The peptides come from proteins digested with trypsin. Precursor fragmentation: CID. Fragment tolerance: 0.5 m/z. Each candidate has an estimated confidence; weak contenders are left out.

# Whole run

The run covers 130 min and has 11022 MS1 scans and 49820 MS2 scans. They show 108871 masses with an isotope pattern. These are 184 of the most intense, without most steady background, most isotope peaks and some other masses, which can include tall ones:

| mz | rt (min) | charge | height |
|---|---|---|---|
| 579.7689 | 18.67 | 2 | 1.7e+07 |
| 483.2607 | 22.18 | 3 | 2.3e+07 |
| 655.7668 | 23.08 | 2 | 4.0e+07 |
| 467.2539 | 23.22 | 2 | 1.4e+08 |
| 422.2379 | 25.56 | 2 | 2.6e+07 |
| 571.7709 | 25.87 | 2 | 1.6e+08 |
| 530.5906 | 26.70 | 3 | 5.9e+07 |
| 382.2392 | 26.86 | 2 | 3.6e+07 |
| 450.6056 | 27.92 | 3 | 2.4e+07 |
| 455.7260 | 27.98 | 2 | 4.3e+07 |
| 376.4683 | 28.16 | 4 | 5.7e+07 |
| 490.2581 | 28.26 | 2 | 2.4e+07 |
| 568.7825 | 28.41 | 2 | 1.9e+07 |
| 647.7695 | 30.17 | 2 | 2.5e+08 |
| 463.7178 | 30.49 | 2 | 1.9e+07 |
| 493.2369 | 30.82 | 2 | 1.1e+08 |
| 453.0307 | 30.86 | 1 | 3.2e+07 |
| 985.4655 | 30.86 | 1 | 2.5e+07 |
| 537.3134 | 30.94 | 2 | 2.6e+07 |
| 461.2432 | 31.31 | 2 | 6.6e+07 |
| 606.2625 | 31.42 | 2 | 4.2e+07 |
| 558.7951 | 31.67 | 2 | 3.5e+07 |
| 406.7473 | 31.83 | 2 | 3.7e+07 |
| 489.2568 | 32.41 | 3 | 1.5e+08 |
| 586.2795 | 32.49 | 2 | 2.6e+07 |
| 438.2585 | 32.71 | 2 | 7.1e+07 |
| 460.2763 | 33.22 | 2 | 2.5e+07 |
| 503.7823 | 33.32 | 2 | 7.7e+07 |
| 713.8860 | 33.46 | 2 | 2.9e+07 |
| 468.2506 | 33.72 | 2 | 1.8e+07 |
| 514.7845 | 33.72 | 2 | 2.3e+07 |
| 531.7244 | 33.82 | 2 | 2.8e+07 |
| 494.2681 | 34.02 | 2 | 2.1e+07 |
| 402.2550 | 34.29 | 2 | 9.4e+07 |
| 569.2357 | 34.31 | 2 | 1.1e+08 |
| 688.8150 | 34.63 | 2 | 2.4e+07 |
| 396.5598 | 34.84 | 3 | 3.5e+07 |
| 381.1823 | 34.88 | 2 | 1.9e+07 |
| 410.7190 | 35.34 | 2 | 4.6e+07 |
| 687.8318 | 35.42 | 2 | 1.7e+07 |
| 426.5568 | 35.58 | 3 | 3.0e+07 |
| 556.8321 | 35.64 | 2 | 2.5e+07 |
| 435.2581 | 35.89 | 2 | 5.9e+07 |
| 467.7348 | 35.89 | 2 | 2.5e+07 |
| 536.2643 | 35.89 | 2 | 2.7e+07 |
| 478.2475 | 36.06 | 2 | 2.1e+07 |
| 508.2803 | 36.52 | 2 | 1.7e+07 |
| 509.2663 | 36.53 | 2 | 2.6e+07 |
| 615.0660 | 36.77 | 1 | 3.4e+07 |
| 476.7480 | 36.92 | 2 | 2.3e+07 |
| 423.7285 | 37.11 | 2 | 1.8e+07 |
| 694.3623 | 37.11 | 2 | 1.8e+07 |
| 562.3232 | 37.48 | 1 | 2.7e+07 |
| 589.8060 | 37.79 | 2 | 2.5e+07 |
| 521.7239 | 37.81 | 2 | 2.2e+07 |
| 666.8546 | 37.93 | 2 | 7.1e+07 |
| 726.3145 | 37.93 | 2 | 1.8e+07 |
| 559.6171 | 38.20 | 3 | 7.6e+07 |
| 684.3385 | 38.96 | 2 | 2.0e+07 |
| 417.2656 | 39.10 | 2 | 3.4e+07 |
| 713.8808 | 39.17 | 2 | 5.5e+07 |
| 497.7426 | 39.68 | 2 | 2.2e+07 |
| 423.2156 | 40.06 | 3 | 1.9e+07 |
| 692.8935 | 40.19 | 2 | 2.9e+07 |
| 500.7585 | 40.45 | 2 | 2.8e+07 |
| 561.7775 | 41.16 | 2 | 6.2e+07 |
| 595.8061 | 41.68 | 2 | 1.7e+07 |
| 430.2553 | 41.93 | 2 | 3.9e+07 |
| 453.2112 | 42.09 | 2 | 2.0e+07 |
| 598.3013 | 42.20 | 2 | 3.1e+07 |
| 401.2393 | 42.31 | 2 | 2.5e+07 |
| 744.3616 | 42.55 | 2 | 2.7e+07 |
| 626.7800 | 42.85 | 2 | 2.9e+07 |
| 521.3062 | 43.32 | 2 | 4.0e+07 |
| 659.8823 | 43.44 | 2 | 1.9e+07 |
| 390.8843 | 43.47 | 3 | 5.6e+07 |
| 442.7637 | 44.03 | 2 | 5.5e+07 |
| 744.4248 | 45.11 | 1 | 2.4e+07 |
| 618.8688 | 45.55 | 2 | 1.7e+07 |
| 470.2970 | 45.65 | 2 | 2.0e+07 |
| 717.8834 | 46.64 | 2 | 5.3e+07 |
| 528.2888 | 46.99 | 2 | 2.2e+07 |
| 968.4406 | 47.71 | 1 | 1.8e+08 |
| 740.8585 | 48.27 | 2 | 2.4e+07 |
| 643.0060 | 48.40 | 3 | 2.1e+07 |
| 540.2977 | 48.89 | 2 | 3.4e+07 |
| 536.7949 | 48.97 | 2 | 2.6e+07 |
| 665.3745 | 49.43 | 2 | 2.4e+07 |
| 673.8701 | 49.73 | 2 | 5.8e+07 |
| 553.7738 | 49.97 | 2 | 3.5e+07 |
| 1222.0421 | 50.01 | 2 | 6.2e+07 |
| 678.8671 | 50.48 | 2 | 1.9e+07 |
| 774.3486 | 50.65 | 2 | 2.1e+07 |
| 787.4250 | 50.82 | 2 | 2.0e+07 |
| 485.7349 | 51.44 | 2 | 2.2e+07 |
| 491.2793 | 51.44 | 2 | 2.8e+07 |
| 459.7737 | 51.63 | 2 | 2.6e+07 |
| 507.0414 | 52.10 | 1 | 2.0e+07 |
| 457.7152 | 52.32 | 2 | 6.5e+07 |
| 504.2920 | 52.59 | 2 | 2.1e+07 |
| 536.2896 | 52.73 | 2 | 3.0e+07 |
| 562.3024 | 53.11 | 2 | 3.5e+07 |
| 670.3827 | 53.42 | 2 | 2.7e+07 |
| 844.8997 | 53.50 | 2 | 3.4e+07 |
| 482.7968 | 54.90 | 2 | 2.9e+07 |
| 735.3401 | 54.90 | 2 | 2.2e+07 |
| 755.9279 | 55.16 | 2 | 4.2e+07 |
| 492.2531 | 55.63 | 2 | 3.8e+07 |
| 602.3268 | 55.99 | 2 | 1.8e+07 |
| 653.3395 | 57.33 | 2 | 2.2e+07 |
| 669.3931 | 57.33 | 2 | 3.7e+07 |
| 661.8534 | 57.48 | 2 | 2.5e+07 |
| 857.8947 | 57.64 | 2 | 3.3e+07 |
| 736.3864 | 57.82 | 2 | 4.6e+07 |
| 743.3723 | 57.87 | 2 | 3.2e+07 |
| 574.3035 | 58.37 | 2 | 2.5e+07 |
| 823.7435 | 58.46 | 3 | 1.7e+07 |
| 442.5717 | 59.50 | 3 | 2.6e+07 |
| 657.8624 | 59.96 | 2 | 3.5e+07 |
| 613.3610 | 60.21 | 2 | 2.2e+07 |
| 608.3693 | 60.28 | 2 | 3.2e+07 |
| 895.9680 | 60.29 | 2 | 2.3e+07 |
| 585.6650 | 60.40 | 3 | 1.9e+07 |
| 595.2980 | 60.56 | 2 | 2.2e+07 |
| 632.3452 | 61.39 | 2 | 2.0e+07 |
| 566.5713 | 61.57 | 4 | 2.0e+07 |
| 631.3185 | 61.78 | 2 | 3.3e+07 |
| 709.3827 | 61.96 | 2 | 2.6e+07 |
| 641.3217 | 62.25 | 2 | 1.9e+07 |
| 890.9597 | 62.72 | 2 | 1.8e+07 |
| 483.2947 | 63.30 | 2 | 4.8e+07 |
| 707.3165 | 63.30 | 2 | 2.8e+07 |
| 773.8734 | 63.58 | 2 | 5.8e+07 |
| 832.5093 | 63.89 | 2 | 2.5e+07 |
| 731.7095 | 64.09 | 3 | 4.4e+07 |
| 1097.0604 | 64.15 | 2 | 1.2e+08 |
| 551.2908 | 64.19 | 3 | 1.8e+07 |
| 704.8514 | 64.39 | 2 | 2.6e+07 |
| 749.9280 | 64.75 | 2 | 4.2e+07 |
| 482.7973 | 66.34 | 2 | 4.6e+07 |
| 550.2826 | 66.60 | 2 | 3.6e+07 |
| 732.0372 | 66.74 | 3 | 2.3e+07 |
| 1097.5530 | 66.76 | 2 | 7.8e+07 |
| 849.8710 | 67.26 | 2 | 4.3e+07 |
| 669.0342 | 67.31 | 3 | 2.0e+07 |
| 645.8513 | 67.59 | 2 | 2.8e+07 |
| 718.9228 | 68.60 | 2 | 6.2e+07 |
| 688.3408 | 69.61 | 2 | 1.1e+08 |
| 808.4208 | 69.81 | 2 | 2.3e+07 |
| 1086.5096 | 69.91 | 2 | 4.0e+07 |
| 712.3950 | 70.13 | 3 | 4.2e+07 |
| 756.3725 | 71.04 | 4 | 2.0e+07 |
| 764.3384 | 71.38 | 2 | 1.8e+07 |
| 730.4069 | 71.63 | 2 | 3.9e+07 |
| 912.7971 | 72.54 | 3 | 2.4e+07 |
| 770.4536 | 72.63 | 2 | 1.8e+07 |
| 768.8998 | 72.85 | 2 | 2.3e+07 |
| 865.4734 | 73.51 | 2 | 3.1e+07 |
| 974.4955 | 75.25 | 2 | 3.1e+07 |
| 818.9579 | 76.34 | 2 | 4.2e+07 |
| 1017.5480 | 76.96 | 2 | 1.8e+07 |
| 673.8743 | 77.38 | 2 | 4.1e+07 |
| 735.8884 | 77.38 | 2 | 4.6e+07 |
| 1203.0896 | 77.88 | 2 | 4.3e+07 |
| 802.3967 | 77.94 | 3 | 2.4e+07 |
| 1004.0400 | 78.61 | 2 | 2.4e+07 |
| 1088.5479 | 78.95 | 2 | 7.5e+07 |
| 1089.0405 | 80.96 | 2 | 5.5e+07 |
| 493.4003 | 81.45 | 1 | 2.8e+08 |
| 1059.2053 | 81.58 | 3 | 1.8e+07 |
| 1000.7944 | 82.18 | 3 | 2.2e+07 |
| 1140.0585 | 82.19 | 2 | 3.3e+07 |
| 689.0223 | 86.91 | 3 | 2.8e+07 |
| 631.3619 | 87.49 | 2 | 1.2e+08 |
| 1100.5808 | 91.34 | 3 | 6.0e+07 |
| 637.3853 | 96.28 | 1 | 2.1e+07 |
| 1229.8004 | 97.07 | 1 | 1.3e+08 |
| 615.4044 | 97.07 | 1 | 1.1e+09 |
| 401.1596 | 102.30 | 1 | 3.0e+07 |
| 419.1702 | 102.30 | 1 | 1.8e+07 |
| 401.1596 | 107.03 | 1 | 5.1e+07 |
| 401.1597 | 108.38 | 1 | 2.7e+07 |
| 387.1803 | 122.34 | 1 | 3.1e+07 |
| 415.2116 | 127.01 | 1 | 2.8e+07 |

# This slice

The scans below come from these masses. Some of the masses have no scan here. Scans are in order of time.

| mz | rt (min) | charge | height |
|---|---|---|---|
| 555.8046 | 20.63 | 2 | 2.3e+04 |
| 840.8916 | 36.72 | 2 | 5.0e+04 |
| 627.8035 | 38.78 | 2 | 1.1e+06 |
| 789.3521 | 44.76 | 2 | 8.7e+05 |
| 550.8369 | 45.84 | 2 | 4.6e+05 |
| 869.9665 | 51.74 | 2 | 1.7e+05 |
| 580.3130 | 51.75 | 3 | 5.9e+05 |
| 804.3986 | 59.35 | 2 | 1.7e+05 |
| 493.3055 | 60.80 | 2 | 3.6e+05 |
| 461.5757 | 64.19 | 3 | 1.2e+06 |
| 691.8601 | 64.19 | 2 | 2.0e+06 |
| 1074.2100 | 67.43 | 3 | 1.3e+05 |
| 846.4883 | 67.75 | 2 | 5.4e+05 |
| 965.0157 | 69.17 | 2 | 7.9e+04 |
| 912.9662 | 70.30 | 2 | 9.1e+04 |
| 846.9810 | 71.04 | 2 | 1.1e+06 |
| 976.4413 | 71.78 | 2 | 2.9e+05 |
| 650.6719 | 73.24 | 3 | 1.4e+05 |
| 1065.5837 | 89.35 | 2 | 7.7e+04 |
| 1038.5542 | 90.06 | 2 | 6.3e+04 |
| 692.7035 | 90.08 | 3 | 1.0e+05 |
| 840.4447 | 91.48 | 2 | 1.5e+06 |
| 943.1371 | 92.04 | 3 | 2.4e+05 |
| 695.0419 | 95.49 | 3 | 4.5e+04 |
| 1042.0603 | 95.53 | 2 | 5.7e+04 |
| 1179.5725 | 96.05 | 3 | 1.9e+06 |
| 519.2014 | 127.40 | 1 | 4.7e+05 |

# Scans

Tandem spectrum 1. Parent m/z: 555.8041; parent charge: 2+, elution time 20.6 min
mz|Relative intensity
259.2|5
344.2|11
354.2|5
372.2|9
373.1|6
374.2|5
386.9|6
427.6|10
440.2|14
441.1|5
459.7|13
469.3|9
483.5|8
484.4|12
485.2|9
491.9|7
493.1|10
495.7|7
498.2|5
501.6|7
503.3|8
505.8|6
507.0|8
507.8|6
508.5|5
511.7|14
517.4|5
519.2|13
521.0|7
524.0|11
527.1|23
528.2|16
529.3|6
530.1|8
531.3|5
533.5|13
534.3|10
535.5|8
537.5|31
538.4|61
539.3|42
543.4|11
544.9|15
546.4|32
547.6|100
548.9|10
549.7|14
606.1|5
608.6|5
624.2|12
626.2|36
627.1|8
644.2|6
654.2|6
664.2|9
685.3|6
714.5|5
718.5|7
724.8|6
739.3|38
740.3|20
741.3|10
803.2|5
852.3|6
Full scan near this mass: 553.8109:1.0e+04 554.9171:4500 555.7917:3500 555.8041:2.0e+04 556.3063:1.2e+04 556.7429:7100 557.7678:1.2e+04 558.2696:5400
What each peak is: b3 (259.2); a4 (344.2); b4-H2O (354.2); b4 (372.2); y4 (440.2); y4 isotope (441.1); y5 (527.1); precursor-H2O 2+ (546.4); precursor-NH3 2+ (547.6); y6 (626.2); y6 isotope (627.1); b7-NH3 (654.2); y7 (739.3); y7 isotope (740.3); y8 (852.3)
Ranked matches:
1. GSNIIVSAHGR (firm)

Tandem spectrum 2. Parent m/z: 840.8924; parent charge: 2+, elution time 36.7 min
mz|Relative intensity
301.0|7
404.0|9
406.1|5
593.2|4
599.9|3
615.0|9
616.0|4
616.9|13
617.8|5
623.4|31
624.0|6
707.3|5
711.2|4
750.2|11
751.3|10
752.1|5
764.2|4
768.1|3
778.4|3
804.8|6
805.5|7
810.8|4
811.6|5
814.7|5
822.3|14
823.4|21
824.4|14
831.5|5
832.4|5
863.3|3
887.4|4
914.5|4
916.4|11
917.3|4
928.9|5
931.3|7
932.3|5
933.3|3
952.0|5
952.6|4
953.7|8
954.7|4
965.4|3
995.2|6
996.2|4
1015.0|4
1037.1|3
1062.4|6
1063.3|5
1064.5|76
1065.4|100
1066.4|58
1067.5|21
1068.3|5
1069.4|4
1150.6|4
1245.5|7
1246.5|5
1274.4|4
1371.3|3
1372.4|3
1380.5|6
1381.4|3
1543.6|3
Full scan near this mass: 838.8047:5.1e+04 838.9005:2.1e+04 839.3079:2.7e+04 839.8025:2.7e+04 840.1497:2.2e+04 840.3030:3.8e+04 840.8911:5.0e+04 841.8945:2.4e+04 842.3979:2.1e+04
What each peak is: b2 (301.0); y6 (750.2); y7 (863.3); b8 (931.3); b8 isotope (932.3); y10 (1150.6); b12 (1371.3); b12 isotope (1372.4); y12 (1380.5); y12 isotope (1381.4); y13 (1543.6)
Ranked matches:
1. HYETGETLPEDVYK (good)

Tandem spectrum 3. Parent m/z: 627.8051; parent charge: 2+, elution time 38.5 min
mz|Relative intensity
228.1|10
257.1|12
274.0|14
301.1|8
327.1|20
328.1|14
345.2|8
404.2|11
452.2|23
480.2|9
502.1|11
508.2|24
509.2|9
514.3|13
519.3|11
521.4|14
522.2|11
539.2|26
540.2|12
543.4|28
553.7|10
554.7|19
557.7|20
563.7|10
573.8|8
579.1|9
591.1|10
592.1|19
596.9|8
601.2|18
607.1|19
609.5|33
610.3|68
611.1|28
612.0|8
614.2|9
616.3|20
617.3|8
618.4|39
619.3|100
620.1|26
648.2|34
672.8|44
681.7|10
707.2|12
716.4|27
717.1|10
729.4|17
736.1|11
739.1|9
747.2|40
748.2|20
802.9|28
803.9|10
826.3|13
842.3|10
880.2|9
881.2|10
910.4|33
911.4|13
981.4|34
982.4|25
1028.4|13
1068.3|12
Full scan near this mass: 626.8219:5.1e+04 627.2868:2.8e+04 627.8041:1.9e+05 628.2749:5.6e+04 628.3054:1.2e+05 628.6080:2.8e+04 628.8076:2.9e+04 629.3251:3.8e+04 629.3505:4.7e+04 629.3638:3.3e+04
What each peak is: y2-H2O (228.1); b2 (274.0); b3-H2O (327.1); y4 (404.2); y5-NH3 (502.1); b4 (508.2); b4 isotope (509.2); y5 (519.3); b5 (607.1); precursor-H2O 2+ (618.4); y6 (648.2); y7 (747.2); y7 isotope (748.2); y8 (910.4); y8 isotope (911.4); y9 (981.4); y9 isotope (982.4); y10 (1068.3)
Ranked matches:
1. WSAYVEDGTVK (firm)

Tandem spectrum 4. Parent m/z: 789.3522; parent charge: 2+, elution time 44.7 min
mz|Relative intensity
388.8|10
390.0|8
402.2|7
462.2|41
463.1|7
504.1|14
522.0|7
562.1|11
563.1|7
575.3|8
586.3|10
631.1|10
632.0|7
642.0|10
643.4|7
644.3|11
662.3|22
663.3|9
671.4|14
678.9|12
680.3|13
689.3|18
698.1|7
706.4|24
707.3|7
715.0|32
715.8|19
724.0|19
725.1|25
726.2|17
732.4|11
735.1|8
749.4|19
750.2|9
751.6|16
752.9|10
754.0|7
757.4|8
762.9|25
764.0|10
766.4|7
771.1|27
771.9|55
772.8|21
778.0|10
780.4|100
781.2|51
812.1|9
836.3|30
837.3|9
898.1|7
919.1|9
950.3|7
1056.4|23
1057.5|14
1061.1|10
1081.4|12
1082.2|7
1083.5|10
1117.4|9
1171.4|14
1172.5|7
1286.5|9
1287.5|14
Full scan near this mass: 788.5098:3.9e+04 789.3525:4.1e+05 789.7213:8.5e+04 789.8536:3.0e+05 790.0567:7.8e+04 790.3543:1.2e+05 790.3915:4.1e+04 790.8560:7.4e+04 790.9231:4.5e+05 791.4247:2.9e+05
What each peak is: y4 (462.2); y4 isotope (463.1); b4-H2O (504.1); b4 (522.0); b5-NH3 (562.1); y5 (575.3); y11 2+ (586.3); y6 (662.3); y6 isotope (663.3); b6-H2O or b13 2+ (724.0); b6-NH3 (725.1); y7 (749.4); y7 isotope (750.2); precursor-H2O 2+ (780.4); y8 (836.3); y8 isotope (837.3); b8-H2O (898.1); y10 (1056.4); y10 isotope (1057.5); y11 (1171.4); y11 isotope (1172.5); y12 (1286.5)
Ranked matches:
1. QYDN(+0.98)GYSSSIKDSI (good)

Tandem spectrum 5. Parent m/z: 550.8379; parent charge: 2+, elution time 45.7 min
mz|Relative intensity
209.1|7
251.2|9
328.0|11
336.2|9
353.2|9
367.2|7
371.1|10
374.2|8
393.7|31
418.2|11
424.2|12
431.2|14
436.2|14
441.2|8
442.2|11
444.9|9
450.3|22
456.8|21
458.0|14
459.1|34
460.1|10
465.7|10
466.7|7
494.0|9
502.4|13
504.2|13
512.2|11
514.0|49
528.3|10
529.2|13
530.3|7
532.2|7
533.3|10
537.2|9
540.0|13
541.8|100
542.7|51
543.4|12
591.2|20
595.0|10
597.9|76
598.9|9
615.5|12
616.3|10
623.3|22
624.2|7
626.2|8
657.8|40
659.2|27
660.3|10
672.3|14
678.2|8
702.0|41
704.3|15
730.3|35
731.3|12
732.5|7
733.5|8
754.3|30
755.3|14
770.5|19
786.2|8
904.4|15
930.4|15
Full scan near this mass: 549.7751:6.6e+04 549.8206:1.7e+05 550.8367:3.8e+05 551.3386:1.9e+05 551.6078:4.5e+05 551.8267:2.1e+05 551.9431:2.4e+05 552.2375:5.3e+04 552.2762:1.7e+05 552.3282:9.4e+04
What each peak is: b4-H2O (353.2); b4 (371.1); y4 (418.2); b5-H2O (424.2); b5 (442.2); y9 2+ (465.7); y5-H2O (528.3); y5-NH3 (529.2); b6-H2O (537.2); precursor-H2O 2+ (541.8); y6 (659.2); y6 isotope (660.3); y7 (730.3); y7 isotope (731.3); b8 (770.5); y9 (930.4)
Ranked matches:
1. LGSIAIQSALK (firm)

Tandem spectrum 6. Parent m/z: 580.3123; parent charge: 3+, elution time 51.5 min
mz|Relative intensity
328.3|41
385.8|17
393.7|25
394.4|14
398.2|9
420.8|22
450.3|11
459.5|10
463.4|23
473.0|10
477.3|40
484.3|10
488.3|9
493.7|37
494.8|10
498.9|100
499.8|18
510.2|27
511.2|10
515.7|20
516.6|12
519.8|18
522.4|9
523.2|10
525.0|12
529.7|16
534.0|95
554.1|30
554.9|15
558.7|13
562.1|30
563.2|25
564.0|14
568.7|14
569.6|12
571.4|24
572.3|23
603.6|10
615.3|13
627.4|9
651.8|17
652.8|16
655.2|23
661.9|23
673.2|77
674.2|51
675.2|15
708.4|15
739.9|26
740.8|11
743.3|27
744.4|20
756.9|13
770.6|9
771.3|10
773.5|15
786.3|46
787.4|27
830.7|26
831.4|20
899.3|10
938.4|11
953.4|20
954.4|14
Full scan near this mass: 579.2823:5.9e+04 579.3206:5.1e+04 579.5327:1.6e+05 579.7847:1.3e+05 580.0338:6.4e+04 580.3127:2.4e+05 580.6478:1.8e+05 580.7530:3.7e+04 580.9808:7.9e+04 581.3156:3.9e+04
What each peak is: b4 (398.2); b8 2+ (420.8); y7 2+ (450.3); b9 2+ (477.3); y8 2+ (498.9); y4 (510.2); y4 isotope (511.2); b10 2+ (534.0); b11 2+ (615.3); y5-H2O (655.2); y5 (673.2); b7 (743.3); y6 (786.3); y6 isotope (787.4); y7 (899.3); b9 (953.4); b9 isotope (954.4)
Ranked matches:
1. KVVATDEPLIYDTFK (firm)

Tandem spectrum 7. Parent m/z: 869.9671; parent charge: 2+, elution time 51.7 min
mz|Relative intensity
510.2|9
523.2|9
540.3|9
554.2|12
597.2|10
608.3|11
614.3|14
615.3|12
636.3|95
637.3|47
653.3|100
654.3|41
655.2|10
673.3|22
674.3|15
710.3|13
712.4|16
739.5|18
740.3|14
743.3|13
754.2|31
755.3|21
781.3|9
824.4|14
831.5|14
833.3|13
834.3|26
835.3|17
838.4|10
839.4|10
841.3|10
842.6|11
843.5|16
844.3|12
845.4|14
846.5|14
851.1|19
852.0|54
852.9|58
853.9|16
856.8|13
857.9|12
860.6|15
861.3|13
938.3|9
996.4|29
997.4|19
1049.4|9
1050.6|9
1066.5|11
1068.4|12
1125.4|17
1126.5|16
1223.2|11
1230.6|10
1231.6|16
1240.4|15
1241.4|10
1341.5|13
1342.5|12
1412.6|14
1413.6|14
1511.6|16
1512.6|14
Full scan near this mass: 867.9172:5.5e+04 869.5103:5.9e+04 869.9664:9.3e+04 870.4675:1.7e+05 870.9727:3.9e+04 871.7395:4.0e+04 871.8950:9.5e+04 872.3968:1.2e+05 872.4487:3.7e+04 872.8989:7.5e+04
The same neutral mass as scan 6, at another charge and at about the same time. Recurring here: that scan's b7, y4 and y5.
What each peak is: y4 (510.2); b6-NH3 (597.2); b6 (614.3); y5 (673.3); b7 (743.3); y8 (996.4); y8 isotope (997.4); b10 (1066.5); y9 (1125.4); y10 (1240.4); y10 isotope (1241.4); y11 (1341.5); y11 isotope (1342.5); y12 (1412.6); y12 isotope (1413.6); y13 (1511.6); y13 isotope (1512.6)
Ranked matches:
1. KVVATDEPLIYDTFK (firm)

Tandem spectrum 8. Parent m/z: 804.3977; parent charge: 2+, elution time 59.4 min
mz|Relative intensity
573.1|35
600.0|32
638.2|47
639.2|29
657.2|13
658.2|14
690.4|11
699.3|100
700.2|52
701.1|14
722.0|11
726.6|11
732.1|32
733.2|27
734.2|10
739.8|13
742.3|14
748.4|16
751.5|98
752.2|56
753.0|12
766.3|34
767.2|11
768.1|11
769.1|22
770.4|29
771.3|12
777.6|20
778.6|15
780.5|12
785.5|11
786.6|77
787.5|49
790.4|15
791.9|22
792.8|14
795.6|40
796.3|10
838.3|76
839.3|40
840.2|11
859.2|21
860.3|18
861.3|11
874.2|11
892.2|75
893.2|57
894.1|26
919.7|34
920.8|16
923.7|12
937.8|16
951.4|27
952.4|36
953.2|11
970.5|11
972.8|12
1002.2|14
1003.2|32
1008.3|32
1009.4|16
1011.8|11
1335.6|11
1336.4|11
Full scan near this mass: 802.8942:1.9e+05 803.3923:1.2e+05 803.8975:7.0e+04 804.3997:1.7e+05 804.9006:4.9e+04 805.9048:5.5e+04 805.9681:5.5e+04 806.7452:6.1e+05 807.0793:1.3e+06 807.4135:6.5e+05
What each peak is: b5 (600.0); y5 (638.2); b6 (657.2); y12 2+ (690.4); y6 (751.5); b7 (770.4); b7 isotope (771.3); precursor-H2O 2+ (795.6); y7 (838.3); y7 isotope (839.3); y8 (951.4); b9-H2O (952.4); b9 (970.5); y9 (1008.3)
Ranked matches:
1. LDELEGISIGNYER (good)

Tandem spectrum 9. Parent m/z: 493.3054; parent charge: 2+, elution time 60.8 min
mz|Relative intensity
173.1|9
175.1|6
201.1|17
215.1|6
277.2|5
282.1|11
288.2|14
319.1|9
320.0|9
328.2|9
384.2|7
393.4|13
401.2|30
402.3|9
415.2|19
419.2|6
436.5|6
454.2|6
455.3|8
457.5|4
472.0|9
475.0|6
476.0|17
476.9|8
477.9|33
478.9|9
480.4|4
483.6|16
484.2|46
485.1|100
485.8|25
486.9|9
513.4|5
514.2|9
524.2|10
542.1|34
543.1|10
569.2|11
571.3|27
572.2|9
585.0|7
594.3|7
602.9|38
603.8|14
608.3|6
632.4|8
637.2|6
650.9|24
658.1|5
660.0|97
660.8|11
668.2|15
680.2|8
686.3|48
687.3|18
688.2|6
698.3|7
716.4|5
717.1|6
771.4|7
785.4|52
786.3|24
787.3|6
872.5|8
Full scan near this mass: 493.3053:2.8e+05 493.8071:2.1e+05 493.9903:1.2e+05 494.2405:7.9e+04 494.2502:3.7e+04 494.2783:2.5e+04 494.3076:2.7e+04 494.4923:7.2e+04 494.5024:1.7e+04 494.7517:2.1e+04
What each peak is: a2 (173.1); y1 (175.1); b2 (201.1); b3-H2O (282.1); y2 (288.2); y7 2+ (393.4); y3 (401.2); y3 isotope (402.3); b4 (415.2); b5-H2O (454.2); precursor-H2O 2+ (484.2); precursor-NH3 2+ (485.1); y4 (514.2); y5 (571.3); y5 isotope (572.2); y6 (686.3); y6 isotope (687.3); b7 (698.3); y7 (785.4); y7 isotope (786.3); y8 (872.5)
Ranked matches:
1. LSVDGLLLR (firm)

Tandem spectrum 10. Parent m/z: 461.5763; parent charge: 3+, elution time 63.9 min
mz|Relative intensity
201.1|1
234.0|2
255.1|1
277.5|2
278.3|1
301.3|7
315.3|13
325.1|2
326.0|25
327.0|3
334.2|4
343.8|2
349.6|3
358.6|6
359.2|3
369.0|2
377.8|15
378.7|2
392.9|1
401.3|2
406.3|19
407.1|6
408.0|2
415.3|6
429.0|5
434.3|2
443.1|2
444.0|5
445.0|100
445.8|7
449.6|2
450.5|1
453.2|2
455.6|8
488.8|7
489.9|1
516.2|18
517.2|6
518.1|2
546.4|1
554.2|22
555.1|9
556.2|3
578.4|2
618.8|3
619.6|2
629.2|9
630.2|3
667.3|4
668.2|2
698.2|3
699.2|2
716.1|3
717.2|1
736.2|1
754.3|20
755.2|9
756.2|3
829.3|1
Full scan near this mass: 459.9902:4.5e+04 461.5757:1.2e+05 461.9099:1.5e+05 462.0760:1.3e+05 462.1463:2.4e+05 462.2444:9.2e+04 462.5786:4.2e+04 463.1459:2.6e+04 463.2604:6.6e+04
What each peak is: y4 2+ (277.5); b5 2+ (315.3); y5 2+ (334.2); b6-H2O 2+ (349.6); b6 2+ (358.6); y6 2+ (377.8); b7-H2O 2+ (406.3); b7 2+ (415.3); b8 2+ (488.8); b4 (516.2); b4 isotope (517.2); y4 (554.2); y4 isotope (555.1); b10 2+ (618.8); b5 (629.2); b5 isotope (630.2); y5 (667.3); y5 isotope (668.2); b6-H2O (698.2); b6-H2O isotope (699.2); b6 (716.1); b6 isotope (717.2); y6 (754.3); y6 isotope (755.2)
Ranked matches:
1. RPDFISIFMEK (firm)

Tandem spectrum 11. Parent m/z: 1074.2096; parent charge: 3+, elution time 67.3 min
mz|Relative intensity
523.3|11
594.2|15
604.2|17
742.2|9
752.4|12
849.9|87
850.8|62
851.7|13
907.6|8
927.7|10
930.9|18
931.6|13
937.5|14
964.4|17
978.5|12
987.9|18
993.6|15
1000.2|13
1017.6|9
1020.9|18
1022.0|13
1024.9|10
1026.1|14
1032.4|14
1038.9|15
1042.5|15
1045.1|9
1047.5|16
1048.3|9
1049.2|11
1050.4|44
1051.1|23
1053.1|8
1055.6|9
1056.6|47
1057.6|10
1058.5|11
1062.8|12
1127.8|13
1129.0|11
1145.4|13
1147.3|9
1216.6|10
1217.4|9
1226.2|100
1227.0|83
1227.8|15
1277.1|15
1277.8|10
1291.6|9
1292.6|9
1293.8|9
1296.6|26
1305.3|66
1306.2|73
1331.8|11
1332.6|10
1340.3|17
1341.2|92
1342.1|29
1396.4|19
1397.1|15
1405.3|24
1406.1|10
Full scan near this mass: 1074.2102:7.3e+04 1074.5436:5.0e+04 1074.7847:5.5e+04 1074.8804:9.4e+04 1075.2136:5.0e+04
What each peak is: b5-H2O (523.3); b6-H2O (594.2); y6 (604.2); b8-H2O or y24 3+ (752.4); y18 2+ (849.9); y19 2+ (907.6); y20 2+ (964.4); y21 2+ (1020.9); y10-H2O (1032.4); y10 (1050.4); y24 2+ (1127.8); y26 2+ (1226.2); y28 2+ (1305.3)
Ranked matches:
1. ELGLQAGTPVGASLIDAHAGGVGVMESVPASDSK (good)

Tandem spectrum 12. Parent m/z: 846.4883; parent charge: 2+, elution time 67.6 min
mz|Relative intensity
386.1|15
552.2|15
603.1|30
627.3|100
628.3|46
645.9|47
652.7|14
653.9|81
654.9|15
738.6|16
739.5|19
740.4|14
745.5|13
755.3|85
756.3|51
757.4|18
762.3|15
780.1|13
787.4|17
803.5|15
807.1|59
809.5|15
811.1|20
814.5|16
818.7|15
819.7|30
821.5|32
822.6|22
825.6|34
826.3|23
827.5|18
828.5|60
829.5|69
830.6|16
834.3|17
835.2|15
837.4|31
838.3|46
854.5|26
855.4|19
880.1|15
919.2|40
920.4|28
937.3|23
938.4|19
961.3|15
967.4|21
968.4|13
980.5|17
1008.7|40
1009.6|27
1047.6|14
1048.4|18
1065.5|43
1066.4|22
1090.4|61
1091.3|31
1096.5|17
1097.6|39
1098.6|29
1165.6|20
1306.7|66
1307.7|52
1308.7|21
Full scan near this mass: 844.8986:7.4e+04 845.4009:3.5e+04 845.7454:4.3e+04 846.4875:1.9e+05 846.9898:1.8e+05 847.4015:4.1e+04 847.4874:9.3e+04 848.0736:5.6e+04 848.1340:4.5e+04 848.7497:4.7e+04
What each peak is: b4 (386.1); y5 (627.3); y5 isotope (628.3); y11 2+ (653.9); y6 (755.3); y6 isotope (756.3); precursor-H2O 2+ (837.4); b8 (838.3); y7 (854.5); b9 (937.3); y8 (967.4); y8 isotope (968.4); b10-NH3 (1048.4); b10 (1065.5); b10 isotope (1066.4); y9 (1096.5); y11 (1306.7); y11 isotope (1307.7)
Ranked matches:
1. INGTPIELVQPEILR (good)

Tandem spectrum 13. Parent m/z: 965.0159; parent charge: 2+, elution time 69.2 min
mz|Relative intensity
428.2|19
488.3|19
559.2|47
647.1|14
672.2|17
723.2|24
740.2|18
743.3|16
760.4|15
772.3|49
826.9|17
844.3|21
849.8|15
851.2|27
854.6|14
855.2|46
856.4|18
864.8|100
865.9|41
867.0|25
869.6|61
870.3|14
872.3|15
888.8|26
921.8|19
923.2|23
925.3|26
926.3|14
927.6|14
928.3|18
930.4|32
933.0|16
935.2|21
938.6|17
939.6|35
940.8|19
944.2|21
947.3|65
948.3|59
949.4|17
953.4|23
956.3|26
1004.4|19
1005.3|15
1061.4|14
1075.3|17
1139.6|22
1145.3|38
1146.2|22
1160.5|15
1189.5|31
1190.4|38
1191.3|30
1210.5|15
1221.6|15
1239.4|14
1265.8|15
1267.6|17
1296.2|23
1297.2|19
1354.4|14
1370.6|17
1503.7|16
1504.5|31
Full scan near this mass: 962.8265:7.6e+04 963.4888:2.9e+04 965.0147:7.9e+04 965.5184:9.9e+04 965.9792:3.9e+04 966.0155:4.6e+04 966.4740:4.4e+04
What each peak is: y4 (488.3); y5 (559.2); y6 (672.2); b7-NH3 (723.2); b7 (740.2); y7 (743.3); y8 (844.3); b8 (854.6); b9 (925.3); b9 isotope (926.3); y9 (1004.4); y10 (1075.3); y11 (1189.5); b13 (1370.6); y14 (1503.7)
Ranked matches:
1. AQLISNINAC(+57.02)TAIADVVR (firm)

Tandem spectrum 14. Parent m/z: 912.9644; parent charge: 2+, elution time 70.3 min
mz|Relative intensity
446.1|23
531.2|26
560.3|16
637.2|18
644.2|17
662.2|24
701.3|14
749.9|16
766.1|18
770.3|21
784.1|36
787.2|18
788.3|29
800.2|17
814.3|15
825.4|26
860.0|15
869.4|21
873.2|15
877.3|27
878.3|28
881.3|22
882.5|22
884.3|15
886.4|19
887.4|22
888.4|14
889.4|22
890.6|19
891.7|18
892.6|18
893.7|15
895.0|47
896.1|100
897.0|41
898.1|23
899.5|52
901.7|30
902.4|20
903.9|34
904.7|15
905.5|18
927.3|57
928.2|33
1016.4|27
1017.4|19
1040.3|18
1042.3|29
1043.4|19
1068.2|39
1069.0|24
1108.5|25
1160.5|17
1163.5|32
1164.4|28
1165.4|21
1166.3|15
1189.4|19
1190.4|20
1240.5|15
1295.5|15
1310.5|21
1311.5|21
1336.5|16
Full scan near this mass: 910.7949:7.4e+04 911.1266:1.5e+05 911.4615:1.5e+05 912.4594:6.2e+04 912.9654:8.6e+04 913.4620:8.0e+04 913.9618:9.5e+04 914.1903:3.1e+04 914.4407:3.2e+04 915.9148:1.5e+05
What each peak is: y4 (446.1); b7-H2O (644.2); b7 (662.2); y7 (787.2); precursor-H2O 2+ (903.9); y9 (1016.4); y9 isotope (1017.4); y10 (1163.5); y10 isotope (1164.4); y11 (1310.5); y11 isotope (1311.5)
Ranked matches:
1. TGLATAFFNDNNLSLAR (fair)

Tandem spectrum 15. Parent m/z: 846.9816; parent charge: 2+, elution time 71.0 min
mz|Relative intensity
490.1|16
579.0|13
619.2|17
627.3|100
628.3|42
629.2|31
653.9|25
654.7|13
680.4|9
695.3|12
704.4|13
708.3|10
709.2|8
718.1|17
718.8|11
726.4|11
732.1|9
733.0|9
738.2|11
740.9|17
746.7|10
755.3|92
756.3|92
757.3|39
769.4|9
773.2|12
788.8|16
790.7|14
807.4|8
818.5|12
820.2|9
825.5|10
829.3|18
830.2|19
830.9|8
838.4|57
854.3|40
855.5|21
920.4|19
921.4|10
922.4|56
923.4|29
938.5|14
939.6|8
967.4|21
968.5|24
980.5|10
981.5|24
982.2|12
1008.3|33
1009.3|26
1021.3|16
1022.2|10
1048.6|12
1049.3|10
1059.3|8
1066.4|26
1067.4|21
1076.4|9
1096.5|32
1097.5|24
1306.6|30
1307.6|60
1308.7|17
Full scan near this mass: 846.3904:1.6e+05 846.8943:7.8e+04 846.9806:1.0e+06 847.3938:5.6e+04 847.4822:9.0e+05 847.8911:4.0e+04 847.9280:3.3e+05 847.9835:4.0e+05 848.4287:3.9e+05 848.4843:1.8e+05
Compared with scan 12, the neutral mass is about 0.99 Da heavier. Recurring here: scan 12's y5, y6, y7, y8, y9, y11 and y11 2+.
What each peak is: y5 (627.3); y5 isotope (628.3); y11 2+ (653.9); y12 2+ (704.4); b7-H2O (708.3); y6 (755.3); y7 (854.3); y7 isotope (855.5); b9-H2O (920.4); b9 (938.5); b9 isotope (939.6); y8 (967.4); b10 (1066.4); b10 isotope (1067.4); y9 (1096.5); y9 isotope (1097.5); y11 (1306.6)
Ranked matches:
1. IN(+0.98)GTPIELVQPEILR (good)

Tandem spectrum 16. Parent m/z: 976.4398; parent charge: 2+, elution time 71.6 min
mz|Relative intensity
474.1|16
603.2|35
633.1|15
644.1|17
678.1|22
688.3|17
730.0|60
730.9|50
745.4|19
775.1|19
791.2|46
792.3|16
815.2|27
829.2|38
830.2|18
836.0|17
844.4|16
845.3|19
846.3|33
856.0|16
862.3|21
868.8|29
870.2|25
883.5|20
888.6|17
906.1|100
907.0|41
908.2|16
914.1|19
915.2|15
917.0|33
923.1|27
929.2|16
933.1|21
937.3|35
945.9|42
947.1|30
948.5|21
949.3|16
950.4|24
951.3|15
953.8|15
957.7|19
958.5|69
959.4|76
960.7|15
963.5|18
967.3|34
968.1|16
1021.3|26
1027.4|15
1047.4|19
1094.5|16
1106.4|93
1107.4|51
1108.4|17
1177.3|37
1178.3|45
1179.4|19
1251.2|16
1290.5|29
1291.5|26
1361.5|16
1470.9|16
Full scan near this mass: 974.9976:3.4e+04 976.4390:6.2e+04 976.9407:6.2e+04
What each peak is: y4 (474.1); y5 (603.2); b6-H2O (644.1); b7 (775.1); y7 (791.2); y7 isotope (792.3); b8-NH3 (829.2); b8-NH3 isotope (830.2); b8 (846.3); y8 (906.1); y8 isotope (907.0); y17 2+ or b9 (933.1); precursor-H2O 2+ (967.3); y10 (1106.4); y10 isotope (1107.4); y11 (1177.3); y12 (1290.5); y12 isotope (1291.5); y13 (1361.5)
Ranked matches:
1. SEMENALASLDGMELEGR (firm)

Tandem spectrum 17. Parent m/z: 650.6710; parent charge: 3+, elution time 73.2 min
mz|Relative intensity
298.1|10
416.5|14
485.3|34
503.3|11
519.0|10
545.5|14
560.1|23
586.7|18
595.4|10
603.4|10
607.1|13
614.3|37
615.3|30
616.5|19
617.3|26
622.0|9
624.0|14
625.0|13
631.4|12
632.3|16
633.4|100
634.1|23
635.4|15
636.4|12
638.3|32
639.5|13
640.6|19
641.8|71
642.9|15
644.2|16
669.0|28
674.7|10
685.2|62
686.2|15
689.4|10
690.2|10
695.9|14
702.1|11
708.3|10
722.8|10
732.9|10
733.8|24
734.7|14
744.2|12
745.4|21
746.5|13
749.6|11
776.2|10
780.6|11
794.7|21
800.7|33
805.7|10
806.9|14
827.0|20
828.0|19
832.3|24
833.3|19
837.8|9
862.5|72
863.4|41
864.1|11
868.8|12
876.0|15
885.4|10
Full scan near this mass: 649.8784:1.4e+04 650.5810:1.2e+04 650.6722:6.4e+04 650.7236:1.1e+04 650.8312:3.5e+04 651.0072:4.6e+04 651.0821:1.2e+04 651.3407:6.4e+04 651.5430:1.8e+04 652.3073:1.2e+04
What each peak is: b3 (298.1); y3 (485.3); b9 2+ (503.3); b10 2+ or b5 (560.1); y4 (614.3); b11 2+ (633.4); b12 2+ (669.0); y5 (685.2); y5 isotope (686.2); y11 2+ (695.9); y12 2+ (745.4); b14 2+ (806.9); y13 2+ (827.0); y6 (832.3); y14 2+ (862.5)
Ranked matches:
1. LLAYVSDKDLFAEFYR (firm)

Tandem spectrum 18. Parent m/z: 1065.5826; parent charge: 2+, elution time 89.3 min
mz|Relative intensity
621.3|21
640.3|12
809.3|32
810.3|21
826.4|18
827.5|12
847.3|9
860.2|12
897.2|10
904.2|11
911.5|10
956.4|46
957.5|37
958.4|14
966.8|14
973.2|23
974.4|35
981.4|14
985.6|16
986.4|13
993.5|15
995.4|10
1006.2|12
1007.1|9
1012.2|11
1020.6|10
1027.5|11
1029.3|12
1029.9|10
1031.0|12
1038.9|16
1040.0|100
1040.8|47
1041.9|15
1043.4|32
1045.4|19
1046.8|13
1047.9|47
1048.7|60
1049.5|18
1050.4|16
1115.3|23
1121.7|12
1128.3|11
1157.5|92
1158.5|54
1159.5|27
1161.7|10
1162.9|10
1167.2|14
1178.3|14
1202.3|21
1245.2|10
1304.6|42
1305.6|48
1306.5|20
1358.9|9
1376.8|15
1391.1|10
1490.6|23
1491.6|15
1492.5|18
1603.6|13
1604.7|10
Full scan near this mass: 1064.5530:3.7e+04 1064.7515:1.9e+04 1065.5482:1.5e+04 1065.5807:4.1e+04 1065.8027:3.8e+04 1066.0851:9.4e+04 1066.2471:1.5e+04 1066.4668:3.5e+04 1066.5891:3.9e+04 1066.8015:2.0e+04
What each peak is: y7 (621.3); b6 (640.3); b7-NH3 (809.3); b7-NH3 isotope (810.3); b7 (826.4); y9 (847.3); b8-NH3 (956.4); y12 (1157.5); y12 isotope (1158.5); y13 (1304.6); y14 (1490.6); y14 isotope (1491.6)
Ranked matches:
1. LANVELWFPVNLISGGTTAK (good)

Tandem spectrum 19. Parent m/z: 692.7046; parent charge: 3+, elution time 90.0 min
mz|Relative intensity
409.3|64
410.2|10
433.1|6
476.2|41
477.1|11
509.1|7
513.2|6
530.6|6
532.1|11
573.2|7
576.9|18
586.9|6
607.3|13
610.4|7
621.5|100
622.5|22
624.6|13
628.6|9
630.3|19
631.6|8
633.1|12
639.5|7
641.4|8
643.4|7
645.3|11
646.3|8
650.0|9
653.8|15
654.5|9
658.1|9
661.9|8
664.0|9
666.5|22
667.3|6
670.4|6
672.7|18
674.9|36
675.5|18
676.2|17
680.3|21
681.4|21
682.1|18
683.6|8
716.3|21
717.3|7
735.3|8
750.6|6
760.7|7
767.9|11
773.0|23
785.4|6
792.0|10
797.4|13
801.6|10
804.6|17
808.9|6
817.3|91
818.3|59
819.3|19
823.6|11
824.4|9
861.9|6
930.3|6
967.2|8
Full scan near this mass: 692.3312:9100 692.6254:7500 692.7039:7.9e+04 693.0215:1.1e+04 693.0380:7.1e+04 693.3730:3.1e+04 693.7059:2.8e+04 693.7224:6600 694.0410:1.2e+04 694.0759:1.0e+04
What each peak is: y7 2+ (409.3); b4 (433.1); y4 (476.2); y4 isotope (477.1); y10 2+ or b5 (532.1); y5 (607.3); b13-H2O 2+ (621.5); b13 2+ (630.3); b6 (645.3); b7 or y14 2+ (716.3); b15 2+ (735.3); y15 2+ (773.0); y7 (817.3); y7 isotope (818.3)
Ranked matches:
1. AFDVVLANLASSAPLMPGFR (good)

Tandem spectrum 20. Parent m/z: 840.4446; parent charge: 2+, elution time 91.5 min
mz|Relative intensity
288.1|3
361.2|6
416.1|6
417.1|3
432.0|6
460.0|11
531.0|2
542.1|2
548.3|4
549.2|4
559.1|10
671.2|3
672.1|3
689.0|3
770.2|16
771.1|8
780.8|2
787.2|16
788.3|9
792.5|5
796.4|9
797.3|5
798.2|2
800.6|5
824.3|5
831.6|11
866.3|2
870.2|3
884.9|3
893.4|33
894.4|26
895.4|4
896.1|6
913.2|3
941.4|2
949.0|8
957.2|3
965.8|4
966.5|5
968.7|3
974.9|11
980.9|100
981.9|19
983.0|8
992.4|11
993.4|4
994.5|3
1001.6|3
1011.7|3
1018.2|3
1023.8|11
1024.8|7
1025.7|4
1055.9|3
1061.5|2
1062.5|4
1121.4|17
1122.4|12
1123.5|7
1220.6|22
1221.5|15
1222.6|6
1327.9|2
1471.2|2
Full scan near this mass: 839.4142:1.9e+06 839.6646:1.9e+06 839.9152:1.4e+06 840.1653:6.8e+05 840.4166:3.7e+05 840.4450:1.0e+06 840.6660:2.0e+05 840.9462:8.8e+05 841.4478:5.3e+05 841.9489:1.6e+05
What each peak is: y2 (288.1); a4 (432.0); b4 (460.0); b5-NH3 (542.1); y4 (548.3); b5 (559.1); b6-NH3 (671.2); b7-NH3 (770.2); b7-NH3 isotope (771.1); b7 (787.2); b7 isotope (788.3); y6 (796.4); y6 isotope (797.3); precursor-H2O 2+ (831.6); b8-H2O (866.3); y7 (893.4); y8 (992.4); y8 isotope (993.4); y9 (1121.4); y9 isotope (1122.4); y10 (1220.6); y10 isotope (1221.5)
Ranked matches:
1. DMNVVEVPTFLFLR (firm)

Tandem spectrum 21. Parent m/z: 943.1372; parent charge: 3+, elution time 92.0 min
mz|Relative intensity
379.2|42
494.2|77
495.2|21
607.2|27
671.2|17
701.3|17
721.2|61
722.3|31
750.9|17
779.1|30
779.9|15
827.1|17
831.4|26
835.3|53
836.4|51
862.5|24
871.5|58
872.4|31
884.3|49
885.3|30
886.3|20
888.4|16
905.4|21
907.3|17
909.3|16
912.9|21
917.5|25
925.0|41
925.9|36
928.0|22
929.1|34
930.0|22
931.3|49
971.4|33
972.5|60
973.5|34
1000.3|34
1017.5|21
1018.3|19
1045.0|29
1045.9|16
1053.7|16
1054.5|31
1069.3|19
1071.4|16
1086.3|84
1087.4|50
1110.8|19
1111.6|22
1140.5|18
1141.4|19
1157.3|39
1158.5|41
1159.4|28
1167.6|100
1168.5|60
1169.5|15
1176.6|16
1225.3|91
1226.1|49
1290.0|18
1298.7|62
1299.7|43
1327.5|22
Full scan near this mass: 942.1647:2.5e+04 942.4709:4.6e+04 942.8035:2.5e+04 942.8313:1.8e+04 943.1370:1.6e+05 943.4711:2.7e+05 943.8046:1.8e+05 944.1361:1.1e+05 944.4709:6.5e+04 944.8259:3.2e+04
What each peak is: y3 (379.2); y4 (494.2); y4 isotope (495.2); y5 (607.2); b6 (671.2); y6 (721.2); y6 isotope (722.3); b13 2+ (750.9); b14 2+ (779.1); b15-H2O 2+ (827.1); y15 2+ (835.3); b16-H2O 2+ (862.5); b16 2+ (871.5); y7 (884.3); y7 isotope (885.3); b17 2+ (929.1); y8 (971.4); b18 2+ (972.5); b19-H2O 2+ (1045.0); b19 2+ (1054.5); y9 (1086.3); y9 isotope (1087.4); b20 2+ (1110.8); y10-NH3 (1140.5); b10-H2O (1141.4); y10 (1157.3); b21 2+ (1167.6); b22 2+ (1225.3); b23 2+ (1298.7); y12 (1327.5)
Ranked matches:
1. SVLGWKPEFDLVEGLADSYNLDFGR (firm)

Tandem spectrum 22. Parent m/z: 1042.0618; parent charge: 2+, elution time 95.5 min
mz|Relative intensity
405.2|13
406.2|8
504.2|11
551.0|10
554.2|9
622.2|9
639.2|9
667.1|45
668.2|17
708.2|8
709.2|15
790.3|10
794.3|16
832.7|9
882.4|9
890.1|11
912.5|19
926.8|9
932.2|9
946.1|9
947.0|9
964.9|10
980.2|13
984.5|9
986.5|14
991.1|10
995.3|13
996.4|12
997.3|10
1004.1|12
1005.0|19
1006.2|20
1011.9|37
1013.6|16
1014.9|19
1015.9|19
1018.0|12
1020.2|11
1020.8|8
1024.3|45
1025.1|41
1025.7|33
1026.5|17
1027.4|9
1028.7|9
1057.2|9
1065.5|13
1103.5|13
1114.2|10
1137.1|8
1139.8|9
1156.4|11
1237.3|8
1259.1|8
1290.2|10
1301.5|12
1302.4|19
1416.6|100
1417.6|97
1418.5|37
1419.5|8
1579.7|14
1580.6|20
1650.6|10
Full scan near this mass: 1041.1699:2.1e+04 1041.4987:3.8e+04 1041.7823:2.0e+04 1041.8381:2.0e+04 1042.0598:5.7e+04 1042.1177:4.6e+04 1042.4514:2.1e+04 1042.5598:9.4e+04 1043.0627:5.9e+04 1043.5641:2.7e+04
What each peak is: a4 (405.2); b5 (504.2); y5-H2O (554.2); a6 (639.2); b6 (667.1); b6 isotope (668.2); y14 2+ (790.3); y16 2+ (882.4); y9-H2O (986.5); y10 (1103.5); y12-H2O (1301.5); y13 (1416.6); y13 isotope (1417.6); y14 (1579.7); y15 (1650.6)
Ranked matches:
1. VGYIAYPSEVDGFLAQLLK (good)

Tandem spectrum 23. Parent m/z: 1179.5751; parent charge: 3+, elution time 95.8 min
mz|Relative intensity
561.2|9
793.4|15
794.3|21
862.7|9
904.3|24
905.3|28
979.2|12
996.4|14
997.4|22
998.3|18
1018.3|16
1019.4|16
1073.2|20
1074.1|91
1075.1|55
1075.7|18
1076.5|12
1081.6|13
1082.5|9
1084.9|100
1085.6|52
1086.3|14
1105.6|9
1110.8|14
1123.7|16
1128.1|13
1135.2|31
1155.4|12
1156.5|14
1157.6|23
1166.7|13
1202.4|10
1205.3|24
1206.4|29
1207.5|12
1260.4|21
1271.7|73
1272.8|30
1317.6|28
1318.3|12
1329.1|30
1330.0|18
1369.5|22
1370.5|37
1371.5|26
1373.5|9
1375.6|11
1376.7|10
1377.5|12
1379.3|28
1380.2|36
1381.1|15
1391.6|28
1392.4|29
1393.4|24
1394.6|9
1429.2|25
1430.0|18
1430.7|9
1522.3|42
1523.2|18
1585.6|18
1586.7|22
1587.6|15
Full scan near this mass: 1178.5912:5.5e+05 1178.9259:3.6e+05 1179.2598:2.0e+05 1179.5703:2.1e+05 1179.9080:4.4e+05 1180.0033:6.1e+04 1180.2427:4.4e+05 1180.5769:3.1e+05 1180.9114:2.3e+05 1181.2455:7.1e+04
What each peak is: y8 (904.3); y19 2+ (996.4); b11 (1018.3); b22 2+ (1081.6); y22 2+ (1155.4); b24-H2O 2+ (1157.6); b24 2+ (1166.7); b25 2+ or y23-H2O 2+ (1202.4); y11 (1205.3); y24 2+ (1260.4); b14-H2O (1373.5); y13 (1375.6); y13 isotope (1376.7); y26 2+ (1379.3); b14 (1391.6); b14 isotope (1392.4); y15 (1585.6); y15 isotope (1586.7)
Ranked matches:
1. VAGGPLGEVTDPLYPGGSFDPLGLADDPEAFAELK plus a sodium ion in place of a proton (+21.982 Da), site not determined (tentative)

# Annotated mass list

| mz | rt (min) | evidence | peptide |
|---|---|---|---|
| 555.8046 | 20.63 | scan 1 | GSNIIVSAHGR |
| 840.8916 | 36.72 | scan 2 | HYETGETLPEDVYK |
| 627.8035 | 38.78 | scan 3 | WSAYVEDGTVK |
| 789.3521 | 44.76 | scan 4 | QYDN(+0.98)GYSSSIKDSI |
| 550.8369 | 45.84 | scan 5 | LGSIAIQSALK |
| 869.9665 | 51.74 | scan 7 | KVVATDEPLIYDTFK |
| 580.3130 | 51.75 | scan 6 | KVVATDEPLIYDTFK |
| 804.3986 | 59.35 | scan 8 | LDELEGISIGNYER |
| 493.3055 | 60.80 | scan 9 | LSVDGLLLR |
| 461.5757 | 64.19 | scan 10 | RPDFISIFMEK |
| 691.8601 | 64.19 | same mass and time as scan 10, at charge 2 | RPDFISIFMEK |
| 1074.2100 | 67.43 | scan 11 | ELGLQAGTPVGASLIDAHAGGVGVMESVPASDSK |
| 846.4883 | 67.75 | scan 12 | INGTPIELVQPEILR |
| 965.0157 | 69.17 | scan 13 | AQLISNINAC(+57.02)TAIADVVR |
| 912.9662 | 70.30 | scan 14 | TGLATAFFNDNNLSLAR (uncertain) |
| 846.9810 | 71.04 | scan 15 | IN(+0.98)GTPIELVQPEILR |
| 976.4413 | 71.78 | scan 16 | SEMENALASLDGMELEGR |
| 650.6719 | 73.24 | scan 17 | LLAYVSDKDLFAEFYR |
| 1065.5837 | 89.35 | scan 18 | LANVELWFPVNLISGGTTAK |
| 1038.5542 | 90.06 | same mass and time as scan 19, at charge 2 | AFDVVLANLASSAPLMPGFR |
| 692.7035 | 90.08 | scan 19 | AFDVVLANLASSAPLMPGFR |
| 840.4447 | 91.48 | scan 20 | DMNVVEVPTFLFLR |
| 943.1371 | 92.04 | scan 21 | SVLGWKPEFDLVEGLADSYNLDFGR |
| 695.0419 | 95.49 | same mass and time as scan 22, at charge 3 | VGYIAYPSEVDGFLAQLLK |
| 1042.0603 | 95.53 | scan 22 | VGYIAYPSEVDGFLAQLLK |
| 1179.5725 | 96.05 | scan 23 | VAGGPLGEVTDPLYPGGSFDPLGLADDPEAFAELK with a sodium ion in place of a proton (+21.982 Da); the site is not settled (only a guess) |
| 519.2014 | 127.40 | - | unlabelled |